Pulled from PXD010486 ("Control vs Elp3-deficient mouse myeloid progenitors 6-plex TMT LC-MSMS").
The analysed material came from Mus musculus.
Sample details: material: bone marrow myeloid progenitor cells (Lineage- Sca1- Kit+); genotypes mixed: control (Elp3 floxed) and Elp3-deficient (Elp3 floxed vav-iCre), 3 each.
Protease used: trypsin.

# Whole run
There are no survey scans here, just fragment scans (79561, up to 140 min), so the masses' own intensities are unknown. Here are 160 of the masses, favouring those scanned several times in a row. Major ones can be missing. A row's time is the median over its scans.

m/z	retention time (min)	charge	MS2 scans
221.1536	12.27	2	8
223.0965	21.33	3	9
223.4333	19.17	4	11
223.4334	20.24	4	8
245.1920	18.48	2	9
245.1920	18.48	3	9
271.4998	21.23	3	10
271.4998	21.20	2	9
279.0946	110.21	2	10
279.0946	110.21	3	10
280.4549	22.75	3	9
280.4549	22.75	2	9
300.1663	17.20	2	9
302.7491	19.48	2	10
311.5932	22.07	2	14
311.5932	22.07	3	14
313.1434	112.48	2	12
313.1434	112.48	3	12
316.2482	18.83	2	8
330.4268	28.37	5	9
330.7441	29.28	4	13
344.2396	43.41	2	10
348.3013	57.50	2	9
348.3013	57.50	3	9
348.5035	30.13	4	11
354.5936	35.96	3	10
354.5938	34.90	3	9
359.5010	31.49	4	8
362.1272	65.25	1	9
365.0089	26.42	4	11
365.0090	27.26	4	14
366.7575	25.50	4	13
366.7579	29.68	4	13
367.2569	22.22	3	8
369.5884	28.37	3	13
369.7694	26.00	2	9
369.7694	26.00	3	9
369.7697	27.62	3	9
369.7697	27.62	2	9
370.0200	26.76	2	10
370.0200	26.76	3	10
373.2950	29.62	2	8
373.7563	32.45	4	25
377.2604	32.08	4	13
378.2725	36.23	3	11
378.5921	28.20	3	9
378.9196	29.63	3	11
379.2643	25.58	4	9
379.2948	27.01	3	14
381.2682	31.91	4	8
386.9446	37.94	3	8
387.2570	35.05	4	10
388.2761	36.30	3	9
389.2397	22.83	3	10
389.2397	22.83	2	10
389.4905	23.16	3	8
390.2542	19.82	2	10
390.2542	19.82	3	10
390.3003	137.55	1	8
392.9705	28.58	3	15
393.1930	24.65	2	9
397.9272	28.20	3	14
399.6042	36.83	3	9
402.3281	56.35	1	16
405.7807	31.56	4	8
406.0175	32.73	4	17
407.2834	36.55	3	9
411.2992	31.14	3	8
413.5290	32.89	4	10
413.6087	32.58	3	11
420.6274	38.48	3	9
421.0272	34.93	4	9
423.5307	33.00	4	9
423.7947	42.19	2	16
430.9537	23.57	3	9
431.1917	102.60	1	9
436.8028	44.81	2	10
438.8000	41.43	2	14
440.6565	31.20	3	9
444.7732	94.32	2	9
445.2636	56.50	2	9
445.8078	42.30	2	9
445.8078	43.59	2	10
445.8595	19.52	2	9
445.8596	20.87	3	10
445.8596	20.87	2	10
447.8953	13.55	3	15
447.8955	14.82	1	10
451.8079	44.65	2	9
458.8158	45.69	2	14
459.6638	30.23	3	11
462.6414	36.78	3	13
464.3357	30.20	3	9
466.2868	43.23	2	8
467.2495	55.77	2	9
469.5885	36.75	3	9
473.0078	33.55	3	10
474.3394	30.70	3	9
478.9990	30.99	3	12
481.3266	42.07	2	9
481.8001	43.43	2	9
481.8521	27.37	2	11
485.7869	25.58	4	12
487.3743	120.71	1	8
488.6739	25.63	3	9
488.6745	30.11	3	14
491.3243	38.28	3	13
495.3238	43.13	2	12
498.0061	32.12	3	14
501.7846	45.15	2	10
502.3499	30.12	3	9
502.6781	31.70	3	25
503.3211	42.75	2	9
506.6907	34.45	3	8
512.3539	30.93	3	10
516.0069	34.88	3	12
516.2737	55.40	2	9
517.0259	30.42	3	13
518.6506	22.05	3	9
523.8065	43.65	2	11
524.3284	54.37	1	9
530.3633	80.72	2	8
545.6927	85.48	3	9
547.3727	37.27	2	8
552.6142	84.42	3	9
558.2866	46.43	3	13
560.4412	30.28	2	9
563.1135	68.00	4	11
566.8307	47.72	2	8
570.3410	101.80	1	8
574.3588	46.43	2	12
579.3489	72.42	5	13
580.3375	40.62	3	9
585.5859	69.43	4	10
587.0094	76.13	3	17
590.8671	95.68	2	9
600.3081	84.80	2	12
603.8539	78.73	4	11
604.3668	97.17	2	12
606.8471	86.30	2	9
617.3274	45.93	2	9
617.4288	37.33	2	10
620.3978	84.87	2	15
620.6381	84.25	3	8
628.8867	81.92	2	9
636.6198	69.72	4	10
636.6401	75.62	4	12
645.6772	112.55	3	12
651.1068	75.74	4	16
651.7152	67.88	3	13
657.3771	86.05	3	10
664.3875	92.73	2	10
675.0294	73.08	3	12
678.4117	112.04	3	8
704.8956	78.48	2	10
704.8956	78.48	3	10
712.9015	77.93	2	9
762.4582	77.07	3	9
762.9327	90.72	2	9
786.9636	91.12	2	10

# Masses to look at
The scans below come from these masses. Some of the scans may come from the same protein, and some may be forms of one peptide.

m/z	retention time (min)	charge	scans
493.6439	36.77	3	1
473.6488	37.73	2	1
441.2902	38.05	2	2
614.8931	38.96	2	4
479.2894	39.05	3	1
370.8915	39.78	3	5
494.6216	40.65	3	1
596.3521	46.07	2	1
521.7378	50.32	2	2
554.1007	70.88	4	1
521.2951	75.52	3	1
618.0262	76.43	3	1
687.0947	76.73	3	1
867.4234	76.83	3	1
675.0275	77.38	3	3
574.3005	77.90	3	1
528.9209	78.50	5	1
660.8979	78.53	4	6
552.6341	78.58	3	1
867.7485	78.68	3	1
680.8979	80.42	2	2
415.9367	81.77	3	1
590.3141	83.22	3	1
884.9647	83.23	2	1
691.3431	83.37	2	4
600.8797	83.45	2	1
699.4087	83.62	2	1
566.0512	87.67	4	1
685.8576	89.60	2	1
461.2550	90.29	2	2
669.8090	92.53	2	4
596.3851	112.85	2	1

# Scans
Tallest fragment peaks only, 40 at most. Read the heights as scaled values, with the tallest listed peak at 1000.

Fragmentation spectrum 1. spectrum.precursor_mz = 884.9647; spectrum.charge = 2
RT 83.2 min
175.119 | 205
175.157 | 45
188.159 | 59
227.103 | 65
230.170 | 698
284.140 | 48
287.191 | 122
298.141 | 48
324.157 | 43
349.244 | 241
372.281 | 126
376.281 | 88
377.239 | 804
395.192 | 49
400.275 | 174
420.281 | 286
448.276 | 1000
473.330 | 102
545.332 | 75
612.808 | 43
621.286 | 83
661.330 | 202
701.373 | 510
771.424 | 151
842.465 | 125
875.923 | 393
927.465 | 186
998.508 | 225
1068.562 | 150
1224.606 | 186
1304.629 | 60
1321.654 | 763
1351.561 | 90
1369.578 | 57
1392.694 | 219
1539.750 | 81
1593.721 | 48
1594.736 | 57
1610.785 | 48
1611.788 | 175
Interpreted peaks:
- y1, 175.119
- y6, 701.373
- y8, 927.465
- y9, 998.508
- y11, 1224.606
- y11 2+, 612.808
- y12, 1321.654
- y12 2+, 661.330
- y13, 1392.694
- b1, 377.239
- b2, 448.276
- b3, 545.332
- b5, 771.424
- b6, 842.465
- b8, 1068.562
- y12-NH3, 1304.629
- a1, 349.244
- a2, 420.281
- internal PE, 227.103
- internal PW, 284.140
- internal PEA, 298.141
- internal PPE, 324.157
- internal APPE, 395.192
- internal PPEAPE, 621.286
- cleaved tag, 230.170
Suggested sequence: (+229.16)-FAPPEAPEPWSGVR, probability 99%

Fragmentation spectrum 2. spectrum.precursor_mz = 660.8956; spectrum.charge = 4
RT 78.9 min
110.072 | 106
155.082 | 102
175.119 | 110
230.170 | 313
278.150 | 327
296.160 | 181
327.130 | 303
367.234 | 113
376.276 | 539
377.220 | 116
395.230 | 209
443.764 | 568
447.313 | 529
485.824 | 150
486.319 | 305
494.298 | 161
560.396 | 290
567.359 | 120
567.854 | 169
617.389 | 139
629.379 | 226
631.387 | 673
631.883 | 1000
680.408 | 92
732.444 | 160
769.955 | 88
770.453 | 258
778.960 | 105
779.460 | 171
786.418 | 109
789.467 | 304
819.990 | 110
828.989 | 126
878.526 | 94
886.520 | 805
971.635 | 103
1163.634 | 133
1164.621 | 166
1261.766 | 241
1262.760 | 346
Interpreted peaks:
- y1, 376.276
- y2, 447.313
- y3, 560.396
- y5, 732.444
- y6, 789.467
- y7, 886.520
- y7 2+, 443.764
- b5 2+, 485.824
- b6 2+, 567.359
- b7, 1261.766
- b7 2+, 631.387
- b10 2+, 778.960
- b10-H2O 2+, 769.955
- b10-NH3 2+, 770.453
- b11-NH3 2+, 819.990
- internal PG, 155.082
- internal PPT-H2O, 278.150
- internal PPT, 296.160
- internal PGGD, 327.130
- internal PPTV, 395.230
- internal PPTVV, 494.298
- cleaved tag, 230.170
- b7 2+ 13C, 631.883
- b10 2+ 13C, 779.460
- b7 13C, 1262.760
Suggested sequence: (+229.16)-K(+229.16)VGINYQPPTVVPGGDLAK(+229.16), probability 99%

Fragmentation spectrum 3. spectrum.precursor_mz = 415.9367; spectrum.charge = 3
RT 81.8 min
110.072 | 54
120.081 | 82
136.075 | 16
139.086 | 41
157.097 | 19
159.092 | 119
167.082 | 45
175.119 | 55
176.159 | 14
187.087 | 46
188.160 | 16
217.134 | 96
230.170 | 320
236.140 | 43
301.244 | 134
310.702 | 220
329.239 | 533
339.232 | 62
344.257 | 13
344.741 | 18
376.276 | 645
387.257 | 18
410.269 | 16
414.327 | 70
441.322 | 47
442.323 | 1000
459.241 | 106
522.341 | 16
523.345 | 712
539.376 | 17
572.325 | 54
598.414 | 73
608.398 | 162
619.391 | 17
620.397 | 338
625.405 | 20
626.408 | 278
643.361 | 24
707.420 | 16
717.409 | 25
Interpreted peaks:
- y1, 376.276
- y2, 523.345
- y3, 620.397
- y3 2+, 310.702
- b1, 329.239
- b2, 442.323
- b3, 539.376
- b4, 626.408
- b4-H2O, 608.398
- a1, 301.244
- a2, 414.327
- a4, 598.414
- imm. F, 120.081
- cleaved tag, 230.170
Suggested sequence: (+229.16)-VIPSPFK(+229.16), probability 98%

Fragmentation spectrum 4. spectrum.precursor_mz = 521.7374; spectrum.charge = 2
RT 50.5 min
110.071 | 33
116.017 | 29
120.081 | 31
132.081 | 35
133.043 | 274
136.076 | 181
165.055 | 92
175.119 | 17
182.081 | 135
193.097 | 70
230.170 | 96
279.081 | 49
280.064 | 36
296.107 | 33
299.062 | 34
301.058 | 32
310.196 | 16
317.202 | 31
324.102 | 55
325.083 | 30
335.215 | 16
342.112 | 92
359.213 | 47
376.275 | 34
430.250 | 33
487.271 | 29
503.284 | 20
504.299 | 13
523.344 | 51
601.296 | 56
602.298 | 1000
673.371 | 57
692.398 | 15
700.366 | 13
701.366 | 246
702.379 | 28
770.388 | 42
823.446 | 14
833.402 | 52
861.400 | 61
Interpreted peaks:
- y1, 182.081
- y2, 342.112
- b1, 359.213
- b2, 430.250
- b3, 487.271
- b4, 602.298
- b5, 701.366
- b6, 861.400
- y2-H2O, 324.102
- a5, 673.371
- a6, 833.402
- imm. C(cam), 133.043
- imm. Y, 136.076
- cleaved tag, 230.170
Suggested sequence: (+229.16)-EAGDVC(+57.02)Y, probability 99%

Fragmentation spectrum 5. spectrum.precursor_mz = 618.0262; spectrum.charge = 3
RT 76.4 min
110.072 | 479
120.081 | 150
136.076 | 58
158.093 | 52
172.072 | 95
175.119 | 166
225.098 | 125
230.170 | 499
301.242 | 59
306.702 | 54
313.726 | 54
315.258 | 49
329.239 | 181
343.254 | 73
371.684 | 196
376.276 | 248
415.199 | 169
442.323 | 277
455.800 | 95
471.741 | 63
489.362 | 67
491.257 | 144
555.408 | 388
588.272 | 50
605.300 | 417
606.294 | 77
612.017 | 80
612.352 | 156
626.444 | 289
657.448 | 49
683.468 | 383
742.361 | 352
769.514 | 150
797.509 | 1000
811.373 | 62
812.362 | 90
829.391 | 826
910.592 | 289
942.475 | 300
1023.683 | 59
Interpreted peaks:
- y1, 175.119
- y4, 491.257
- y5, 605.300
- y6, 742.361
- y6 2+, 371.684
- y7, 829.391
- y7 2+, 415.199
- y8, 942.475
- y8 2+, 471.741
- b1, 329.239
- b2, 442.323
- b3, 555.408
- b4, 626.444
- b5, 683.468
- b6, 797.509
- b7, 910.592
- b8, 1023.683
- y1-NH3, 158.093
- y5-NH3, 588.272
- y7-H2O, 811.373
- y7-NH3, 812.362
- a1, 301.242
- a6, 769.514
- precursor-H2O 3+, 612.017
- precursor-NH3 3+, 612.352
- internal GN, 172.072
- internal SH, 225.098
- imm. H, 110.072
- cleaved tag, 230.170
Suggested sequence: (+229.16)-VILAGNLLSHNTQSR, probability 99%

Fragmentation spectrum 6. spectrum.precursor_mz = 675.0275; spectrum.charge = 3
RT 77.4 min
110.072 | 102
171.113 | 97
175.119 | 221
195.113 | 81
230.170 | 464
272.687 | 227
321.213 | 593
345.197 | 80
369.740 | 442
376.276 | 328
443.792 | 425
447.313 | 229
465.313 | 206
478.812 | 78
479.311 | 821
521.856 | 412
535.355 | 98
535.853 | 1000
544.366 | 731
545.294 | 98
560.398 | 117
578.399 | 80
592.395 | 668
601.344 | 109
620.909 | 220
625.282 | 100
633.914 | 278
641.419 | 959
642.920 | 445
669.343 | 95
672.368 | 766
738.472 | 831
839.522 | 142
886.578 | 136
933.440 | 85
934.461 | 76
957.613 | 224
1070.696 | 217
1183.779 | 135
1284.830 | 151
Interpreted peaks:
- y1, 175.119
- y6, 672.368
- y8, 934.461
- b1, 345.197
- precursor-NH3 3+, 669.343
- cleaved tag, 230.170
Suggested sequence: (+229.16)-DK(+229.16)WSNFDPTGLER, probability 90%
Probable second peptide in the scan: (+229.16)-GK(+229.16)LEAIITPPPAK(+229.16) [z=3] - y1 376.276, y2 447.313, y3 544.366, y4 641.419, y5 738.472, y6 839.522, b4 886.578, b5 957.613, b6 1070.696, b7 1183.779, b8 1284.830

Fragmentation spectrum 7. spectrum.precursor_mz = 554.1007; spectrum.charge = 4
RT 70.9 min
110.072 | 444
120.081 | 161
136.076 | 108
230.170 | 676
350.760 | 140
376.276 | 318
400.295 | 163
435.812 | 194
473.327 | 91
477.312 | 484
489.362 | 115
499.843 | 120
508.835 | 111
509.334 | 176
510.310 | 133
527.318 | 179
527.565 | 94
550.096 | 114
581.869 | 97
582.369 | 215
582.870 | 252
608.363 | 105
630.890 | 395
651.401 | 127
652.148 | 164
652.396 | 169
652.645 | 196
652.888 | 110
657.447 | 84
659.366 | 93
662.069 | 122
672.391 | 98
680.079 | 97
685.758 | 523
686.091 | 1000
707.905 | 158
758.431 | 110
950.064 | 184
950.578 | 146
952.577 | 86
Interpreted peaks:
- y1, 376.276
- y4 2+, 477.312
- y6 2+, 608.363
- y7 2+, 672.391
- y8 2+, 707.905
- b2 2+, 350.760
- b3 2+, 400.295
- b4 2+, 435.812
- b5 2+, 499.843
- b7 2+, 630.890
- imm. F, 120.081
- imm. Y, 136.076
- cleaved tag, 230.170
Suggested sequence: (+229.16)-LK(+229.16)VAQFDYGK(+229.16)K(+229.16), probability 99%

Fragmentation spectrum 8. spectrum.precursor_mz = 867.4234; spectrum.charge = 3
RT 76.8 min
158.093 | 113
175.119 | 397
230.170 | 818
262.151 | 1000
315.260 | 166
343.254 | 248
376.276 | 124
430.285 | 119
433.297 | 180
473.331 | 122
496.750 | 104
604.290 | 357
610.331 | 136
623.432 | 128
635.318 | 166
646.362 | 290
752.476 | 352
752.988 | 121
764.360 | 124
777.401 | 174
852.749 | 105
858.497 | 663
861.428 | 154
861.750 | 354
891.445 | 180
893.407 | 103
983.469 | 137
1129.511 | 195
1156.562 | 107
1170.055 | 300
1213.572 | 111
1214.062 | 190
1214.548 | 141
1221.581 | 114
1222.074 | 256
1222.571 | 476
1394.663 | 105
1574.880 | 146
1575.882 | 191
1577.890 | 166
Interpreted peaks:
- y1, 175.119
- y2, 262.151
- y5, 635.318
- y6, 764.360
- y7, 893.407
- y10 2+, 604.290
- y20 2+, 1129.511
- b1, 343.254
- b2, 430.285
- b4, 646.362
- b5, 777.401
- b6, 891.445
- b16 2+, 983.469
- b19 2+, 1170.055
- b20 2+, 1213.572
- y1-NH3, 158.093
- a1, 315.260
- precursor-NH3 3+, 861.750
- cleaved tag, 230.170
Suggested sequence: (+229.16)-LSSEMNTSTVNSAREELMESR, probability 99%

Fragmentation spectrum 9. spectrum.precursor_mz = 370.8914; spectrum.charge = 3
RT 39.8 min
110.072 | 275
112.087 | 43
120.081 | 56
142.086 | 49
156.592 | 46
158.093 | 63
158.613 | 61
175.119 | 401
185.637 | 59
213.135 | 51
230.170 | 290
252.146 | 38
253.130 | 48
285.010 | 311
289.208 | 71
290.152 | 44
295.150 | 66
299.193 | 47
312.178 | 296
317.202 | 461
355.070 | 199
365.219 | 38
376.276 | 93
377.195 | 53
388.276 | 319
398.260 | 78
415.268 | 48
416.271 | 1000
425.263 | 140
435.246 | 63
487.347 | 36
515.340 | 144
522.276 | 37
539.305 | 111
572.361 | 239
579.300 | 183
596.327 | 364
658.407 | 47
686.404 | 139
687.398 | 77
Interpreted peaks:
- y1, 175.119
- y2, 312.178
- y2 2+, 156.592
- y3, 425.263
- y3 2+, 213.135
- y4, 539.305
- y5, 596.327
- b1, 317.202
- b2, 416.271
- b3, 515.340
- b4, 572.361
- b5, 686.404
- y1-NH3, 158.093
- y2-NH3, 295.150
- y4-NH3, 522.276
- y5-NH3, 579.300
- y5-NH3 2+, 290.152
- b2-H2O, 398.260
- a1, 289.208
- a2, 388.276
- a3, 487.347
- a5, 658.407
- precursor-NH3 3+, 365.219
- imm. H, 110.072
- imm. R-NH3, 112.087
- cleaved tag, 230.170
Suggested sequence: (+229.16)-SVVGNLHR, probability 99%

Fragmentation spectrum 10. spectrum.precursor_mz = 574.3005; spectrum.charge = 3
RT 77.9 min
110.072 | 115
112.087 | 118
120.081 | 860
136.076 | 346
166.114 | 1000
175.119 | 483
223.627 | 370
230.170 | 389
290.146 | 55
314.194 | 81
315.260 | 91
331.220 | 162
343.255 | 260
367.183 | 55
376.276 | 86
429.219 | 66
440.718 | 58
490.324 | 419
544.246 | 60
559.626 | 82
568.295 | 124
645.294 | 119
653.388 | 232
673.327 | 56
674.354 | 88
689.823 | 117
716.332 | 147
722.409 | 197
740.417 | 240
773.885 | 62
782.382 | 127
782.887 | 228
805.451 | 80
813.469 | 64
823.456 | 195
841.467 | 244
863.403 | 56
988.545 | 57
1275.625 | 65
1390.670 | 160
Interpreted peaks:
- y1, 175.119
- y2, 331.220
- y2 2+, 166.114
- y3 2+, 223.627
- y6 2+, 367.183
- y7 2+, 440.718
- y11 2+, 689.823
- b1, 343.255
- b2, 490.324
- b3, 653.388
- b4, 740.417
- b5, 841.467
- b10, 1390.670
- b11 2+, 773.885
- y2-NH3, 314.194
- y3-NH3, 429.219
- y4-NH3, 544.246
- y5-NH3, 645.294
- y6-NH3, 716.332
- y7-NH3, 863.403
- b4-H2O, 722.409
- b5-H2O, 823.456
- a1, 315.260
- a5, 813.469
- precursor-H2O 3+, 568.295
- imm. R-NH3, 112.087
- imm. F, 120.081
- imm. Y, 136.076
- cleaved tag, 230.170
Suggested sequence: (+229.16)-LFYSTFATDDRR, probability 99%

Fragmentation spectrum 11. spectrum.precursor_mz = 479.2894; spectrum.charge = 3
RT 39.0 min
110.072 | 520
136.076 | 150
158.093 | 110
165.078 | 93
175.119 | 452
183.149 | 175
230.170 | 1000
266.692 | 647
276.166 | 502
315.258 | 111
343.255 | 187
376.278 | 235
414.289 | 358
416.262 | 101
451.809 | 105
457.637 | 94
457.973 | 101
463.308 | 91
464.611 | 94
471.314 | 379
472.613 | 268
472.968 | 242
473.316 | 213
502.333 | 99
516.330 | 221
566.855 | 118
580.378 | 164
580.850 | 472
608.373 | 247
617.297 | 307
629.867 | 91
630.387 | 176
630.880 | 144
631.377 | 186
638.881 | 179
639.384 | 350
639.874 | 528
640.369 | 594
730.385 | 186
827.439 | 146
Interpreted peaks:
- y1, 175.119
- y2, 276.166
- b4 2+, 451.809
- b5 2+, 516.330
- b6 2+, 580.850
- b7 2+, 631.377
- y1-NH3, 158.093
- y5-H2O, 617.297
- cleaved tag, 230.170
Suggested sequence: (+229.16)-K(+229.16)TLTEETR, probability 95%

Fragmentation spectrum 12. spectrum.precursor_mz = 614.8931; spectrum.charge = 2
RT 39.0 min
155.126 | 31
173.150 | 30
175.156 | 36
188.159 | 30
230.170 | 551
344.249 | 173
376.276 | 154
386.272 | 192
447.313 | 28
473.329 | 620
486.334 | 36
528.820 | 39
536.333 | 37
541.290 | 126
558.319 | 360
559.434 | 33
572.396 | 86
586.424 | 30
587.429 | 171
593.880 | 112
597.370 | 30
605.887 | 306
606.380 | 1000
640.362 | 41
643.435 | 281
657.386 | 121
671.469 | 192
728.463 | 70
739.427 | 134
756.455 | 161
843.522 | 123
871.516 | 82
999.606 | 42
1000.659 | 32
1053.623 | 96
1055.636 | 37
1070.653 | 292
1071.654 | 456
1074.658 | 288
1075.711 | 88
Interpreted peaks:
- y1, 376.276
- y2, 473.329
- y3, 572.396
- y4, 671.469
- y6, 843.522
- b1, 386.272
- b3, 558.319
- b4, 657.386
- b5, 756.455
- b3-NH3, 541.290
- b4-NH3, 640.362
- b5-NH3, 739.427
- a5, 728.463
- precursor-H2O 2+, 605.887
- precursor-NH3 2+, 606.380
- cleaved tag, 230.170
Suggested sequence: (+229.16)-RGDVVPK(+229.16), probability 98%

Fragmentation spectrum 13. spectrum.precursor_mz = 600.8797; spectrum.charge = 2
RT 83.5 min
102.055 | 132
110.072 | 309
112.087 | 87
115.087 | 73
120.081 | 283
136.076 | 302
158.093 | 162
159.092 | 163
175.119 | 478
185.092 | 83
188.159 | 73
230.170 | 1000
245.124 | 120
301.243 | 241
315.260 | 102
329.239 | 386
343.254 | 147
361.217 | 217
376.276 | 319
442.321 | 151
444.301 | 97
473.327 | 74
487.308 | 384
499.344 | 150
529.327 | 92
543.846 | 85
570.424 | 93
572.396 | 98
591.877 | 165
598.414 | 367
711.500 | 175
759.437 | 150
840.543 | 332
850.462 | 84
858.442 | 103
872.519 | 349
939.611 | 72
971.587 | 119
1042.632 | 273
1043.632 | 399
Interpreted peaks:
- y1, 175.119
- y3, 361.217
- y7, 759.437
- y8, 872.519
- b1, 329.239
- b2, 442.321
- b3, 499.344
- b4, 598.414
- b5, 711.500
- b6, 840.543
- b7, 939.611
- y1-NH3, 158.093
- y2-NH3, 245.124
- a1, 301.243
- precursor-H2O 2+, 591.877
- imm. E, 102.055
- imm. R-NH3, 112.087
- cleaved tag, 230.170
Suggested sequence: (+229.16)-VLGVLEVSR, probability 99%

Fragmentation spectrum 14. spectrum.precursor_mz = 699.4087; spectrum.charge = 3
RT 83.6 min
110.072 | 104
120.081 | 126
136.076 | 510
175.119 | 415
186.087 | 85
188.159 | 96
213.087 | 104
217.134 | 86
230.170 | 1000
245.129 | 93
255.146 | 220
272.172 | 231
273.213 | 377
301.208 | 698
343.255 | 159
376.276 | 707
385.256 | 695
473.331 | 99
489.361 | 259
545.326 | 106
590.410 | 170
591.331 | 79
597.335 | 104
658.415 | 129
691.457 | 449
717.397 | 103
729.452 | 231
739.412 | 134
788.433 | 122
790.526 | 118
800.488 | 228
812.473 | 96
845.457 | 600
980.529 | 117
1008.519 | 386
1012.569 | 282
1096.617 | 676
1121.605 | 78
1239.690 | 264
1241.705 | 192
Interpreted peaks:
- y1, 376.276
- y2, 489.361
- y3, 590.410
- y4, 691.457
- y5, 790.526
- b1, 343.255
- b5, 717.397
- b6, 788.433
- b7, 845.457
- b8, 1008.519
- b9, 1121.605
- a8, 980.529
- imm. Y, 136.076
- cleaved tag, 230.170
Suggested sequence: (+229.16)-IESGTAGYLGQVTTIK(+229.16), probability 99%

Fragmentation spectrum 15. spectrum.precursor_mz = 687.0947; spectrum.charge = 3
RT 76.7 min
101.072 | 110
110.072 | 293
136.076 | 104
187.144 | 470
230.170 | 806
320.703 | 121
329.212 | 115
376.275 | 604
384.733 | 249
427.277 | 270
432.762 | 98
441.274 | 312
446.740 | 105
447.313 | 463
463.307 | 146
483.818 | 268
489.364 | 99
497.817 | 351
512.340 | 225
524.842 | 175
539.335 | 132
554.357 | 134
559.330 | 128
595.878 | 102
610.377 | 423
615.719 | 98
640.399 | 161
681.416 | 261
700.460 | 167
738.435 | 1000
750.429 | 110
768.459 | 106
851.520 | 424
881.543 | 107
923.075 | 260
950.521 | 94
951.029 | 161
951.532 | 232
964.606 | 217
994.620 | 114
Interpreted peaks:
- y1, 376.275
- y2, 447.313
- y3, 610.377
- y4, 681.416
- y5, 738.435
- y6, 851.520
- y7, 964.606
- y13 2+, 923.075
- y13 3+, 615.719
- b8-H2O 2+, 539.335
- b9-H2O 2+, 595.878
- a2, 187.144
- internal PGK(+229.16), 512.340
- internal PGK(+229.16)Q, 640.399
- internal PGK(+229.16)QQ, 768.459
- internal PGK(+229.16)QQL, 881.543
- imm. Q, 101.072
- imm. Y, 136.076
- cleaved tag, 230.170
Suggested sequence: TIPGK(+229.16)QQLLIGAYAK(+229.16), probability 99%

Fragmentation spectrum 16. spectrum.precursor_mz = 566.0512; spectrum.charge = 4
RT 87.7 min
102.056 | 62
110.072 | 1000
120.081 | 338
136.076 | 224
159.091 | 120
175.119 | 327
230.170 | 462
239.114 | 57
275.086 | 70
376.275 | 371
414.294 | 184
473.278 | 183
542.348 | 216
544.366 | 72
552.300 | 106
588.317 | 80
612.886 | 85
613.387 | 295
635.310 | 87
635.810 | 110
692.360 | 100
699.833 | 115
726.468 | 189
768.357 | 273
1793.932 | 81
Interpreted peaks:
- y1, 175.119
- y4, 473.278
- y5, 588.317
- y10 2+, 635.310
- y11 2+, 699.833
- y12 2+, 768.357
- b2, 414.294
- b3, 542.348
- b4, 613.387
- b5, 726.468
- imm. E, 102.056
- imm. H, 110.072
- cleaved tag, 230.170
- y10 2+ 13C, 635.810
Suggested sequence: (+229.16)-LAQALHEMREQHDAQVR, probability 99%

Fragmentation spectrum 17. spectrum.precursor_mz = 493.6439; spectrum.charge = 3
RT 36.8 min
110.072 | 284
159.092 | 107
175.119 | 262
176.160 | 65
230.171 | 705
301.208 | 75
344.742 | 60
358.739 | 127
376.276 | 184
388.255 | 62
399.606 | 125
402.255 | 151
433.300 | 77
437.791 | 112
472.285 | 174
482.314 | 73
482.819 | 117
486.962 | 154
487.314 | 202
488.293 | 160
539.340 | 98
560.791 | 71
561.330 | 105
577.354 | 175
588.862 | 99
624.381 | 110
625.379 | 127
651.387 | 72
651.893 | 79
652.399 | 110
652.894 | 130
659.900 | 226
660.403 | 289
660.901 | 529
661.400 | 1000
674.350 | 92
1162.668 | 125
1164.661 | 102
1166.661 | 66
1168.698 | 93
Interpreted peaks:
- y1, 376.276
- y2, 433.300
- y4, 577.354
- b2 2+, 358.739
- b3 2+, 402.255
- cleaved tag, 230.171
Suggested sequence: (+229.16)-K(+229.16)ESVGSGK(+229.16), probability 85%

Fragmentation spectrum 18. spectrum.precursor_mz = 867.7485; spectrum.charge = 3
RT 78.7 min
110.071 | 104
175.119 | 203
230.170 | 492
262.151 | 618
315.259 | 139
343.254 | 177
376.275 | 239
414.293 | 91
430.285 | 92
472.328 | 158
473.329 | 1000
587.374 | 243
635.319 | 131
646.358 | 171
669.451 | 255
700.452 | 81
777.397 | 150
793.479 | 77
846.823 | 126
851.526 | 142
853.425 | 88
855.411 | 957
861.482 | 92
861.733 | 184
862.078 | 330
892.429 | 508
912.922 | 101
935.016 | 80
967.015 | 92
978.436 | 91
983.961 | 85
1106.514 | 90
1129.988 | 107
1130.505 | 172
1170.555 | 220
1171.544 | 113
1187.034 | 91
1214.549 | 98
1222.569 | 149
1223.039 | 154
Relative to scan 8, the neutral mass is about 0.98 Da heavier. Shared peaks include that scan's b1, b2, b4, b5, y1, y2 and y5. Moved by the same mass, divided by the ion's charge: that scan's b6 to 892.429, b16 2+ to 983.961, b19 2+ to 1170.555, y20 2+ to 1129.988.
Interpreted peaks:
- y1, 175.119
- y2, 262.151
- y5, 635.319
- y15 2+, 855.411
- y16 2+, 912.922
- y17 2+, 978.436
- y20 2+, 1129.988
- b1, 343.254
- b2, 430.285
- b4, 646.358
- b5, 777.397
- b6, 892.429
- b16 2+, 983.961
- b19 2+, 1170.555
- a1, 315.259
- precursor-H2O 3+, 861.733
- precursor-NH3 3+, 862.078
- cleaved tag, 230.170
Suggested sequence: (+229.16)-LSSEMN(+0.98)TSTVNSAREELMESR, probability 90%

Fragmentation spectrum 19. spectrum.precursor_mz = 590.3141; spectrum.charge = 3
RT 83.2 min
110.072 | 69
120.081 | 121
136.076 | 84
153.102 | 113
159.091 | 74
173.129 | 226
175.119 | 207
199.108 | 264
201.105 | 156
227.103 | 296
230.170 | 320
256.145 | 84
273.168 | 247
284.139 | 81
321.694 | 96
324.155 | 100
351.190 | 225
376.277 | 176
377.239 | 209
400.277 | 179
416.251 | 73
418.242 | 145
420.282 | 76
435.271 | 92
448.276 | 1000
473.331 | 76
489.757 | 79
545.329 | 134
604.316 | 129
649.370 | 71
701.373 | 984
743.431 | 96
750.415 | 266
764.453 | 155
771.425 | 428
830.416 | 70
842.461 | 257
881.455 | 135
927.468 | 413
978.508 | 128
The same neutral mass as scan 1, at another charge and at about the same time. Shared peaks include that scan's b1, b2, b3, b5, b6, y1, y6 and y8.
Interpreted peaks:
- y1, 175.119
- y4, 418.242
- y5, 604.316
- y6, 701.373
- y6 2+, 351.190
- y7, 830.416
- y8, 927.468
- b1, 377.239
- b2, 448.276
- b3, 545.329
- b5, 771.425
- b6, 842.461
- a2, 420.282
- a5, 743.431
- internal PE-CO, 199.108
- internal PE, 227.103
- internal PW-CO, 256.145
- internal PW, 284.139
- internal PPE, 324.155
- imm. F, 120.081
- imm. W, 159.091
- cleaved tag, 230.170
Suggested sequence: (+229.16)-FAPPEAPEPWSGVR, probability 99%

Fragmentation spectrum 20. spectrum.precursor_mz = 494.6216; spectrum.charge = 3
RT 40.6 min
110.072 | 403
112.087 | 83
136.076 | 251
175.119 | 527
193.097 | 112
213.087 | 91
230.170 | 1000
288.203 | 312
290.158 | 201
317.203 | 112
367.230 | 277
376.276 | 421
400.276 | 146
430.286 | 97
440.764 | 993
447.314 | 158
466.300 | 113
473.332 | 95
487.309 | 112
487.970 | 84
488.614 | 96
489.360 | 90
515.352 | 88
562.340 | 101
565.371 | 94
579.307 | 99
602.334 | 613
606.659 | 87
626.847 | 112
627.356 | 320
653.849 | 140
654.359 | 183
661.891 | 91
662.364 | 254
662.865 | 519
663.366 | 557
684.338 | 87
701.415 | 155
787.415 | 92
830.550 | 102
Interpreted peaks:
- y1, 175.119
- y5 2+, 440.764
- b1, 317.203
- b2, 430.286
- b3, 487.309
- b4, 602.334
- b6, 787.415
- y2-NH3, 515.352
- precursor-H2O 3+, 488.614
- imm. R-NH3, 112.087
- imm. Y, 136.076
- cleaved tag, 230.170
Suggested sequence: (+229.16)-SIGDGQYK(+229.16)R, probability 98%

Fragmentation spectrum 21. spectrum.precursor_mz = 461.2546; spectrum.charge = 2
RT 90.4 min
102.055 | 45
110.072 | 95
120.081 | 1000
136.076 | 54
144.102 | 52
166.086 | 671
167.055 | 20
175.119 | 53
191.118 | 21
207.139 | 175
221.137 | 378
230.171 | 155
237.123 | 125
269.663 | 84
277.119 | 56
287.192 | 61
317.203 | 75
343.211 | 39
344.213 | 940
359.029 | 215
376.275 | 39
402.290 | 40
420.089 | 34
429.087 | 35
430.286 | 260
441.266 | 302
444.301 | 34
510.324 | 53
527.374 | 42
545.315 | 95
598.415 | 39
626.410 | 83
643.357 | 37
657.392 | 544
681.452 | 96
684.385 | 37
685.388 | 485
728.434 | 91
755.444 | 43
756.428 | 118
Interpreted peaks:
- y1, 166.086
- y2, 237.123
- b1, 287.192
- b2, 344.213
- b3, 441.266
- b5, 685.388
- b6, 756.428
- a5, 657.392
- a6, 728.434
- imm. F, 120.081
- cleaved tag, 230.171
Suggested sequence: (+229.16)-GGPPFAF, probability 95%

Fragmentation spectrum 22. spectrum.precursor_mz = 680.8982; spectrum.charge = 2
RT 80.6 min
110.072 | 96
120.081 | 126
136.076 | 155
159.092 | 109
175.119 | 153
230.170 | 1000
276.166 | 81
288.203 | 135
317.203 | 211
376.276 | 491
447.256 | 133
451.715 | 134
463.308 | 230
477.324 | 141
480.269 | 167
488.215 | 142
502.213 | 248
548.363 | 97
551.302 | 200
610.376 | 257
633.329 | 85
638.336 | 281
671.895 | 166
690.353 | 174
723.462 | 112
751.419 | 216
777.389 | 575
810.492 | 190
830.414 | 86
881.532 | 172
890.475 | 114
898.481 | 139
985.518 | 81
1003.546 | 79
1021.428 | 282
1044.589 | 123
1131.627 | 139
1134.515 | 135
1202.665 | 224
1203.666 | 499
Interpreted peaks:
- y1, 376.276
- y2, 463.308
- y3, 610.376
- y4, 723.462
- y5, 810.492
- y6, 881.532
- y7, 1044.589
- b1, 317.203
- b2, 480.269
- b3, 551.302
- b4, 638.336
- b5, 751.419
- b6, 898.481
- b7, 985.518
- precursor-H2O 2+, 671.895
- imm. F, 120.081
- imm. Y, 136.076
- cleaved tag, 230.170
Suggested sequence: (+229.16)-SYASLFSK(+229.16), probability 99%

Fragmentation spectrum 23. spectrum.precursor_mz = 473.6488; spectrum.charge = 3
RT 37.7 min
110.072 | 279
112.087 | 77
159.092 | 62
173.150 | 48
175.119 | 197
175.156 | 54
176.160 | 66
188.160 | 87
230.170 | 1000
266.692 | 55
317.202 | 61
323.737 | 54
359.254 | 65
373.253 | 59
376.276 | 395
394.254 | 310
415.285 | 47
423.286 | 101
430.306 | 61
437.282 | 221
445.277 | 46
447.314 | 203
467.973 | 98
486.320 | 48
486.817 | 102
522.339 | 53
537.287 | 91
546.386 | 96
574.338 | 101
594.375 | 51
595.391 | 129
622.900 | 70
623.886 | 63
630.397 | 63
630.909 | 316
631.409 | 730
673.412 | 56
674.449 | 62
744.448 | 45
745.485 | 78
Interpreted peaks:
- y1, 376.276
- y2, 447.314
- y3, 546.386
- b1, 317.202
- b3 2+, 373.253
- b4 2+, 437.282
- b5 2+, 486.817
- b6 2+, 522.339
- y1-NH3, 359.254
- precursor-NH3 3+, 467.973
- cleaved tag, 230.170
Suggested sequence: (+229.16)-SK(+229.16)AQVAK(+229.16), probability 99%

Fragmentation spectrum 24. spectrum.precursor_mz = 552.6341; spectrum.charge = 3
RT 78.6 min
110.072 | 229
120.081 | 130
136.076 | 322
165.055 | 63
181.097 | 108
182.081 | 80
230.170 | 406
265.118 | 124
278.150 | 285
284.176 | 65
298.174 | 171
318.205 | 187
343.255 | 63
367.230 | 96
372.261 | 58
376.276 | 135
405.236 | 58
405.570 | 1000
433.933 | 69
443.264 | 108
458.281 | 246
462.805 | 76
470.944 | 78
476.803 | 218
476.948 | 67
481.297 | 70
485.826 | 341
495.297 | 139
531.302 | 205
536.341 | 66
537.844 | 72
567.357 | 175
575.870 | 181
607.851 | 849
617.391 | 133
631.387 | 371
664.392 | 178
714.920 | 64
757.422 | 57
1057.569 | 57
Interpreted peaks:
- y1, 182.081
- b1, 343.255
- b2, 458.281
- b3 2+, 298.174
- b4 2+, 476.803
- b6 2+, 607.851
- b7 2+, 664.392
- y2-CH4SO, 265.118
- precursor-CH4SO 3+, 531.302
- internal DHK(+229.16)F, 757.422
- imm. H, 110.072
- imm. F, 120.081
- imm. Y, 136.076
- cleaved tag, 230.170
Suggested sequence: (+229.16)-LDHK(+229.16)FDLM(+15.99)Y, probability 99%

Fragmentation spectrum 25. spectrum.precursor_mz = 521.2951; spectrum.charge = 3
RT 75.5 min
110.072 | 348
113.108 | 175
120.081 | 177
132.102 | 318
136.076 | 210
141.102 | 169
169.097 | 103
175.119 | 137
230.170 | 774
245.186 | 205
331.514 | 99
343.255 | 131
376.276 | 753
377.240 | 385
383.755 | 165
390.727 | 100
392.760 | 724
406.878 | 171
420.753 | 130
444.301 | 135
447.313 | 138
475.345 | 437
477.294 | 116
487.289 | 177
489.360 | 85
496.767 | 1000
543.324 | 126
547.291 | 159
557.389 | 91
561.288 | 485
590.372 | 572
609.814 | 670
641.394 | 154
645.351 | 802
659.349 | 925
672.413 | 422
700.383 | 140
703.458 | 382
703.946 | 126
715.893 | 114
Interpreted peaks:
- y1, 132.102
- y2, 245.186
- b2, 487.289
- b4 2+, 390.727
- b6 2+, 496.767
- b7 2+, 561.288
- b8 2+, 609.814
- b9 2+, 659.349
- b10 2+, 715.893
- imm. H, 110.072
- cleaved tag, 230.170
Suggested sequence: (+229.16)-AWRHPDEPVLL, probability 99%

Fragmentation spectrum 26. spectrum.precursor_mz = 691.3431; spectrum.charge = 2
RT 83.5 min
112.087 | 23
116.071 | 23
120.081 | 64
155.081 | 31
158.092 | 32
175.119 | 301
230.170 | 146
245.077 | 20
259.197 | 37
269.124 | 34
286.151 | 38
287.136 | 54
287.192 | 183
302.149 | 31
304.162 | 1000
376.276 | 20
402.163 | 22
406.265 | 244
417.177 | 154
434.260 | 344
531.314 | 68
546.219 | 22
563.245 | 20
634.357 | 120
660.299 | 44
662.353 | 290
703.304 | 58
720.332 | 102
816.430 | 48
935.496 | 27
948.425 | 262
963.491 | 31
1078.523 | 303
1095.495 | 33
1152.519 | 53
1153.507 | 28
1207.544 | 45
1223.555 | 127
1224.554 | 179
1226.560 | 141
Interpreted peaks:
- y1, 175.119
- y2, 304.162
- y6, 720.332
- y8, 948.425
- y9, 1095.495
- b1, 287.192
- b2, 434.260
- b3, 531.314
- b4, 662.353
- b6, 816.430
- b7, 963.491
- b8, 1078.523
- y1-NH3, 158.092
- y2-H2O, 286.151
- y2-NH3, 287.136
- y3-NH3, 402.163
- y6-NH3, 703.304
- a1, 259.197
- a2, 406.265
- a4, 634.357
- a7, 935.496
- internal PG, 155.081
- internal DE, 245.077
- internal PGF, 302.149
- internal PGFD, 417.177
- internal PGFDE, 546.219
- imm. R-NH3, 112.087
- imm. F, 120.081
- cleaved tag, 230.170
Suggested sequence: (+229.16)-GFPMPGFDER, probability 99%

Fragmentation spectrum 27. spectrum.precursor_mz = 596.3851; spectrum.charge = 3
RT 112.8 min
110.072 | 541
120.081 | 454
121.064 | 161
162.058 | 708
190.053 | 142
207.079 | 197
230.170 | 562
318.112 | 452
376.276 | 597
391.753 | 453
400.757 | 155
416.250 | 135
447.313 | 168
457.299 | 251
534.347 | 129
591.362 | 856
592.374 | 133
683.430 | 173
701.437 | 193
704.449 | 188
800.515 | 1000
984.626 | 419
Interpreted peaks:
- y1, 376.276
- y2, 447.313
- y3, 534.347
- y4, 591.362
- y5, 704.449
- b5, 701.437
- b6, 800.515
- b8, 984.626
- b5-H2O, 683.430
- cleaved tag, 230.170
Suggested sequence: (+229.16)-LVTGTVLAVLGSAK(+229.16), probability 99%

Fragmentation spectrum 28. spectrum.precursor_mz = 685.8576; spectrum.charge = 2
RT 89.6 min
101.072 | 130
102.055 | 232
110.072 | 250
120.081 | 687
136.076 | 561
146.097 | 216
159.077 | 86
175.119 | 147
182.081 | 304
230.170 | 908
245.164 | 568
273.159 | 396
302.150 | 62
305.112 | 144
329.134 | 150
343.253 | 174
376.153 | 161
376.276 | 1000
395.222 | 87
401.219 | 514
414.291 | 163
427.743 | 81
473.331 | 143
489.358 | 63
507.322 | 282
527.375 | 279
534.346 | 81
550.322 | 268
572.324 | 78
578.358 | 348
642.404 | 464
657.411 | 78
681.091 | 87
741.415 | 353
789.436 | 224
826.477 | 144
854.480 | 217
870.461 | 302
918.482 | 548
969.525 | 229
Interpreted peaks:
- y1, 182.081
- b1, 343.253
- b2, 414.291
- b3, 527.375
- b4, 642.404
- b5, 789.436
- b6, 918.482
- b6-CH4SO, 854.480
- internal LDM(+15.99), 376.153
- imm. E, 102.055
- imm. Y, 136.076
- cleaved tag, 230.170
Suggested sequence: (+229.16)-LALDM(+15.99)EISAY, probability 99%

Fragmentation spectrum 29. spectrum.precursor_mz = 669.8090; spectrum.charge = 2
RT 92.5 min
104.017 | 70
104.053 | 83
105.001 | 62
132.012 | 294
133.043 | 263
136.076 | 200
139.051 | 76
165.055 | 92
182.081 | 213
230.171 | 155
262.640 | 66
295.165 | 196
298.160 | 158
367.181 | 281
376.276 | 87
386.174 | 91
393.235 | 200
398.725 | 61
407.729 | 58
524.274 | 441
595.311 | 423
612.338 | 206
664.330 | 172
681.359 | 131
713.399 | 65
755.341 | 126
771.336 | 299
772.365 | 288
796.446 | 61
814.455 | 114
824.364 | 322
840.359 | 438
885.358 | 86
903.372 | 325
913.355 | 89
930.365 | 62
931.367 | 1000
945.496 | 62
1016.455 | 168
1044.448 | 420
Interpreted peaks:
- y1, 182.081
- y2, 295.165
- b1, 393.235
- b4, 771.336
- b5, 931.367
- b6, 1044.448
- b5-H2O, 913.355
- a5, 903.372
- a6, 1016.455
- imm. M, 104.053
- imm. C(cam), 133.043
- imm. Y, 136.076
- cleaved tag, 230.171
Suggested sequence: (+229.16)-YM(+15.99)AC(+57.02)C(+57.02)LLY, probability 99%

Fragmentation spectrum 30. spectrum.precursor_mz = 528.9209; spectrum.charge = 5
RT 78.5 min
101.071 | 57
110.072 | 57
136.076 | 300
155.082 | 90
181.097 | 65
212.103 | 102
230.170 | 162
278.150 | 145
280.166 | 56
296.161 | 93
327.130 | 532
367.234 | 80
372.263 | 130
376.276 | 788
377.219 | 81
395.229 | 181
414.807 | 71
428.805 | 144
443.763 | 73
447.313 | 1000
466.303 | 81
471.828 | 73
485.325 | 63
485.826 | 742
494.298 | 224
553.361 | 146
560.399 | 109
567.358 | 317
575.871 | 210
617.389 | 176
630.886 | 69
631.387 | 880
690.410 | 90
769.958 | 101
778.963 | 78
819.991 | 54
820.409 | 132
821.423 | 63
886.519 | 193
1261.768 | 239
Same neutral mass as scan 2, at another charge and at about the same time. Recurring here: scan 2's b7, b7 2+, b10 2+, y1, y2, y3, y7 and y7 2+.
Interpreted peaks:
- y1, 376.276
- y2, 447.313
- y3, 560.399
- y7, 886.519
- y7 2+, 443.763
- y12 2+, 690.410
- b3 2+, 372.263
- b4 2+, 428.805
- b5 2+, 485.826
- b6 2+, 567.358
- b7, 1261.768
- b7 2+, 631.387
- b10 2+, 778.963
- b10-H2O 2+, 769.958
- b11-NH3 2+, 819.991
- internal PG, 155.082
- internal PGG, 212.103
- internal PPT-H2O, 278.150
- internal PPT, 296.161
- internal PGGD, 327.130
- internal PPTV, 395.229
- internal PPTVV, 494.298
- imm. Q, 101.071
- imm. Y, 136.076
- cleaved tag, 230.170
Suggested sequence: (+229.16)-K(+229.16)VGINYQPPTVVPGGDLAK(+229.16), probability 99%

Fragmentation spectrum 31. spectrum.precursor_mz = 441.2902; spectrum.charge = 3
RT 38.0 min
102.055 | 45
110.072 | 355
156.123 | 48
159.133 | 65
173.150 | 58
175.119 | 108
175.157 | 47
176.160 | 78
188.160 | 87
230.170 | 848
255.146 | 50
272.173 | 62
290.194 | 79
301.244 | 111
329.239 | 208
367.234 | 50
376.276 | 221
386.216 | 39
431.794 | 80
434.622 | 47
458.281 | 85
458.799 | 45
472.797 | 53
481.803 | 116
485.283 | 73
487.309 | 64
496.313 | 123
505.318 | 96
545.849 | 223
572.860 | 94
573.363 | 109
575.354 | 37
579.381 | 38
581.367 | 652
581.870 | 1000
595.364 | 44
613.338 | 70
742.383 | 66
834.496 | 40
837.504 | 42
Interpreted peaks: -
Suggested sequence: unidentified

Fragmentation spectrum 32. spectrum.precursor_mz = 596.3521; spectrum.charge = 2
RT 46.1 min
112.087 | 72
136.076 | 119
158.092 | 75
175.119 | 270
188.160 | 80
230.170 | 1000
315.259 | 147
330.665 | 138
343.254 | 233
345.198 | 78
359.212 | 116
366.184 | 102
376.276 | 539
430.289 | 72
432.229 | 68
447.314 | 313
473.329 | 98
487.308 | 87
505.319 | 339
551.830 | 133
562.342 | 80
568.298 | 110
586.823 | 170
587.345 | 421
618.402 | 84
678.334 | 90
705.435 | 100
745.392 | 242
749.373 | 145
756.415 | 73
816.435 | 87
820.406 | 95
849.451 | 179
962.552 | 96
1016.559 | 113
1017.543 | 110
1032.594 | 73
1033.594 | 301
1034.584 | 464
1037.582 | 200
Interpreted peaks:
- y1, 376.276
- y2, 447.314
- y3, 562.342
- y6, 849.451
- b1, 343.254
- b2, 430.289
- b5, 745.392
- b6, 816.435
- a1, 315.259
- a3, 473.329
- precursor-H2O 2+, 587.345
- cleaved tag, 230.170
Suggested sequence: (+229.16)-ISAQ(+0.98)DAK(+229.16), probability 98%

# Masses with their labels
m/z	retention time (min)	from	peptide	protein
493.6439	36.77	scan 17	(+229.16)-K(+229.16)ESVGSGK(+229.16)	Akr1a1
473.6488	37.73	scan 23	(+229.16)-SK(+229.16)AQVAK(+229.16)	Uba2
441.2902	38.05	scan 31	unknown	-
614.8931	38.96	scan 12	(+229.16)-RGDVVPK(+229.16)	Tuba1a (or a close relative)
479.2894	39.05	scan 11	(+229.16)-K(+229.16)TLTEETR	Atad3a
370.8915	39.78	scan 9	(+229.16)-SVVGNLHR	Nop2
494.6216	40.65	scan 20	(+229.16)-SIGDGQYK(+229.16)R	Ilkap
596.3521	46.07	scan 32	(+229.16)-ISAQ(+0.98)DAK(+229.16)	Echs1
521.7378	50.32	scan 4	(+229.16)-EAGDVC(+57.02)Y	Srsf1 (or a close relative)
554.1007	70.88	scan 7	(+229.16)-LK(+229.16)VAQFDYGK(+229.16)K(+229.16)	Atad3a
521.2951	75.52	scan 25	(+229.16)-AWRHPDEPVLL	Akr1a1
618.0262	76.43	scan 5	(+229.16)-VILAGNLLSHNTQSR	Pold2
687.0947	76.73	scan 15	TIPGK(+229.16)QQLLIGAYAK(+229.16)	Cct7
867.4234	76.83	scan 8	(+229.16)-LSSEMNTSTVNSAREELMESR	Lmnb1
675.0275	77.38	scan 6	(+229.16)-DK(+229.16)WSNFDPTGLER	Atad3a
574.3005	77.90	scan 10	(+229.16)-LFYSTFATDDRR	Echs1
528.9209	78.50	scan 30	(+229.16)-K(+229.16)VGINYQPPTVVPGGDLAK(+229.16)	Tuba1a (or a close relative)
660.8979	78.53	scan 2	(+229.16)-K(+229.16)VGINYQPPTVVPGGDLAK(+229.16)	Tuba1a (or a close relative)
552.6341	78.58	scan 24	(+229.16)-LDHK(+229.16)FDLM(+15.99)Y	Tuba1a (or a close relative)
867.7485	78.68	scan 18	(+229.16)-LSSEMN(+0.98)TSTVNSAREELMESR	Lmnb1
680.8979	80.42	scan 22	(+229.16)-SYASLFSK(+229.16)	Uba2
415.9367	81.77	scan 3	(+229.16)-VIPSPFK(+229.16)	Shmt2
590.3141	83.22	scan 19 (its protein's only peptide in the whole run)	(+229.16)-FAPPEAPEPWSGVR	Ces2c (or a close relative) (rests on one peptide)
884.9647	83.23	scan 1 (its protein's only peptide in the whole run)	(+229.16)-FAPPEAPEPWSGVR	Ces2c (or a close relative) (rests on one peptide)
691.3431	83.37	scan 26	(+229.16)-GFPMPGFDER	Shmt2
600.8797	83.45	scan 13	(+229.16)-VLGVLEVSR	Ilkap
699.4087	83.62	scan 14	(+229.16)-IESGTAGYLGQVTTIK(+229.16)	Uba2
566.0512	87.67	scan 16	(+229.16)-LAQALHEMREQHDAQVR	Lmnb1
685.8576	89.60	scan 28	(+229.16)-LALDM(+15.99)EISAY	Lmnb1 (or a close relative)
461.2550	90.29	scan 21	(+229.16)-GGPPFAF	Srsf1
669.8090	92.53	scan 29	(+229.16)-YM(+15.99)AC(+57.02)C(+57.02)LLY	Tuba1a (or a close relative)
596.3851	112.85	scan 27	(+229.16)-LVTGTVLAVLGSAK(+229.16)	Pold2

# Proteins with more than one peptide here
- Scans 2, 12, 24, 29 and 30: 4 peptides of Tubulin alpha-1A chain (Tuba1a, P68369). These scans cover residues 312-326, 352-370 and 391-399 of its 451 residues. Each could also come from a close relative.
- Scans 3 and 26: 2 peptides of Serine hydroxymethyltransferase, mitochondrial (Shmt2, Q9CZN7). These scans cover residues 263-269 and 495-504 of its 504 residues.
- Scans 4 and 21: 2 peptides of Serine/arginine-rich splicing factor 1 (Srsf1, Q6PDM2). These scans cover residues 52-58 and 143-149 of its 248 residues. 1 of the peptides could also come from a close relative.
- Scans 5 and 27: 2 peptides of DNA polymerase delta subunit 2 (Pold2, O35654). These scans cover residues 153-166 and 241-255 of its 469 residues.
- Scans 6, 7 and 11: 3 peptides of ATPase family AAA domain-containing protein 3A (Atad3a, Q925I1). These scans cover residues 44-56, 116-123 and 503-513 of its 591 residues.
- Scans 8, 16, 18 and 28: 3 peptides of Lamin-B1 (Lmnb1, P14733). These scans cover residues 243-259, 278-298 and 369-378 of its 588 residues. 1 of the peptides could also come from a close relative.
- Scans 10 and 32: 2 peptides of Enoyl-CoA hydratase, mitochondrial (Echs1, Q8BH95). These scans cover residues 198-204 and 262-273 of its 290 residues.
- Scans 13 and 20: 2 peptides of Integrin-linked kinase-associated serine/threonine phosphatase 2C (Ilkap, Q8R0F6). These scans cover residues 283-300 of its 392 residues.
- Scans 14, 22 and 23: 3 peptides of SUMO-activating enzyme subunit 2 (Uba2, Q9Z1F9). These scans cover residues 71-77, 137-152 and 315-322 of its 638 residues.
- Scans 17 and 25: 2 peptides of Aldo-keto reductase family 1 member A1 (Akr1a1, Q9JII6). These scans cover residues 61-68 and 219-229 of its 325 residues.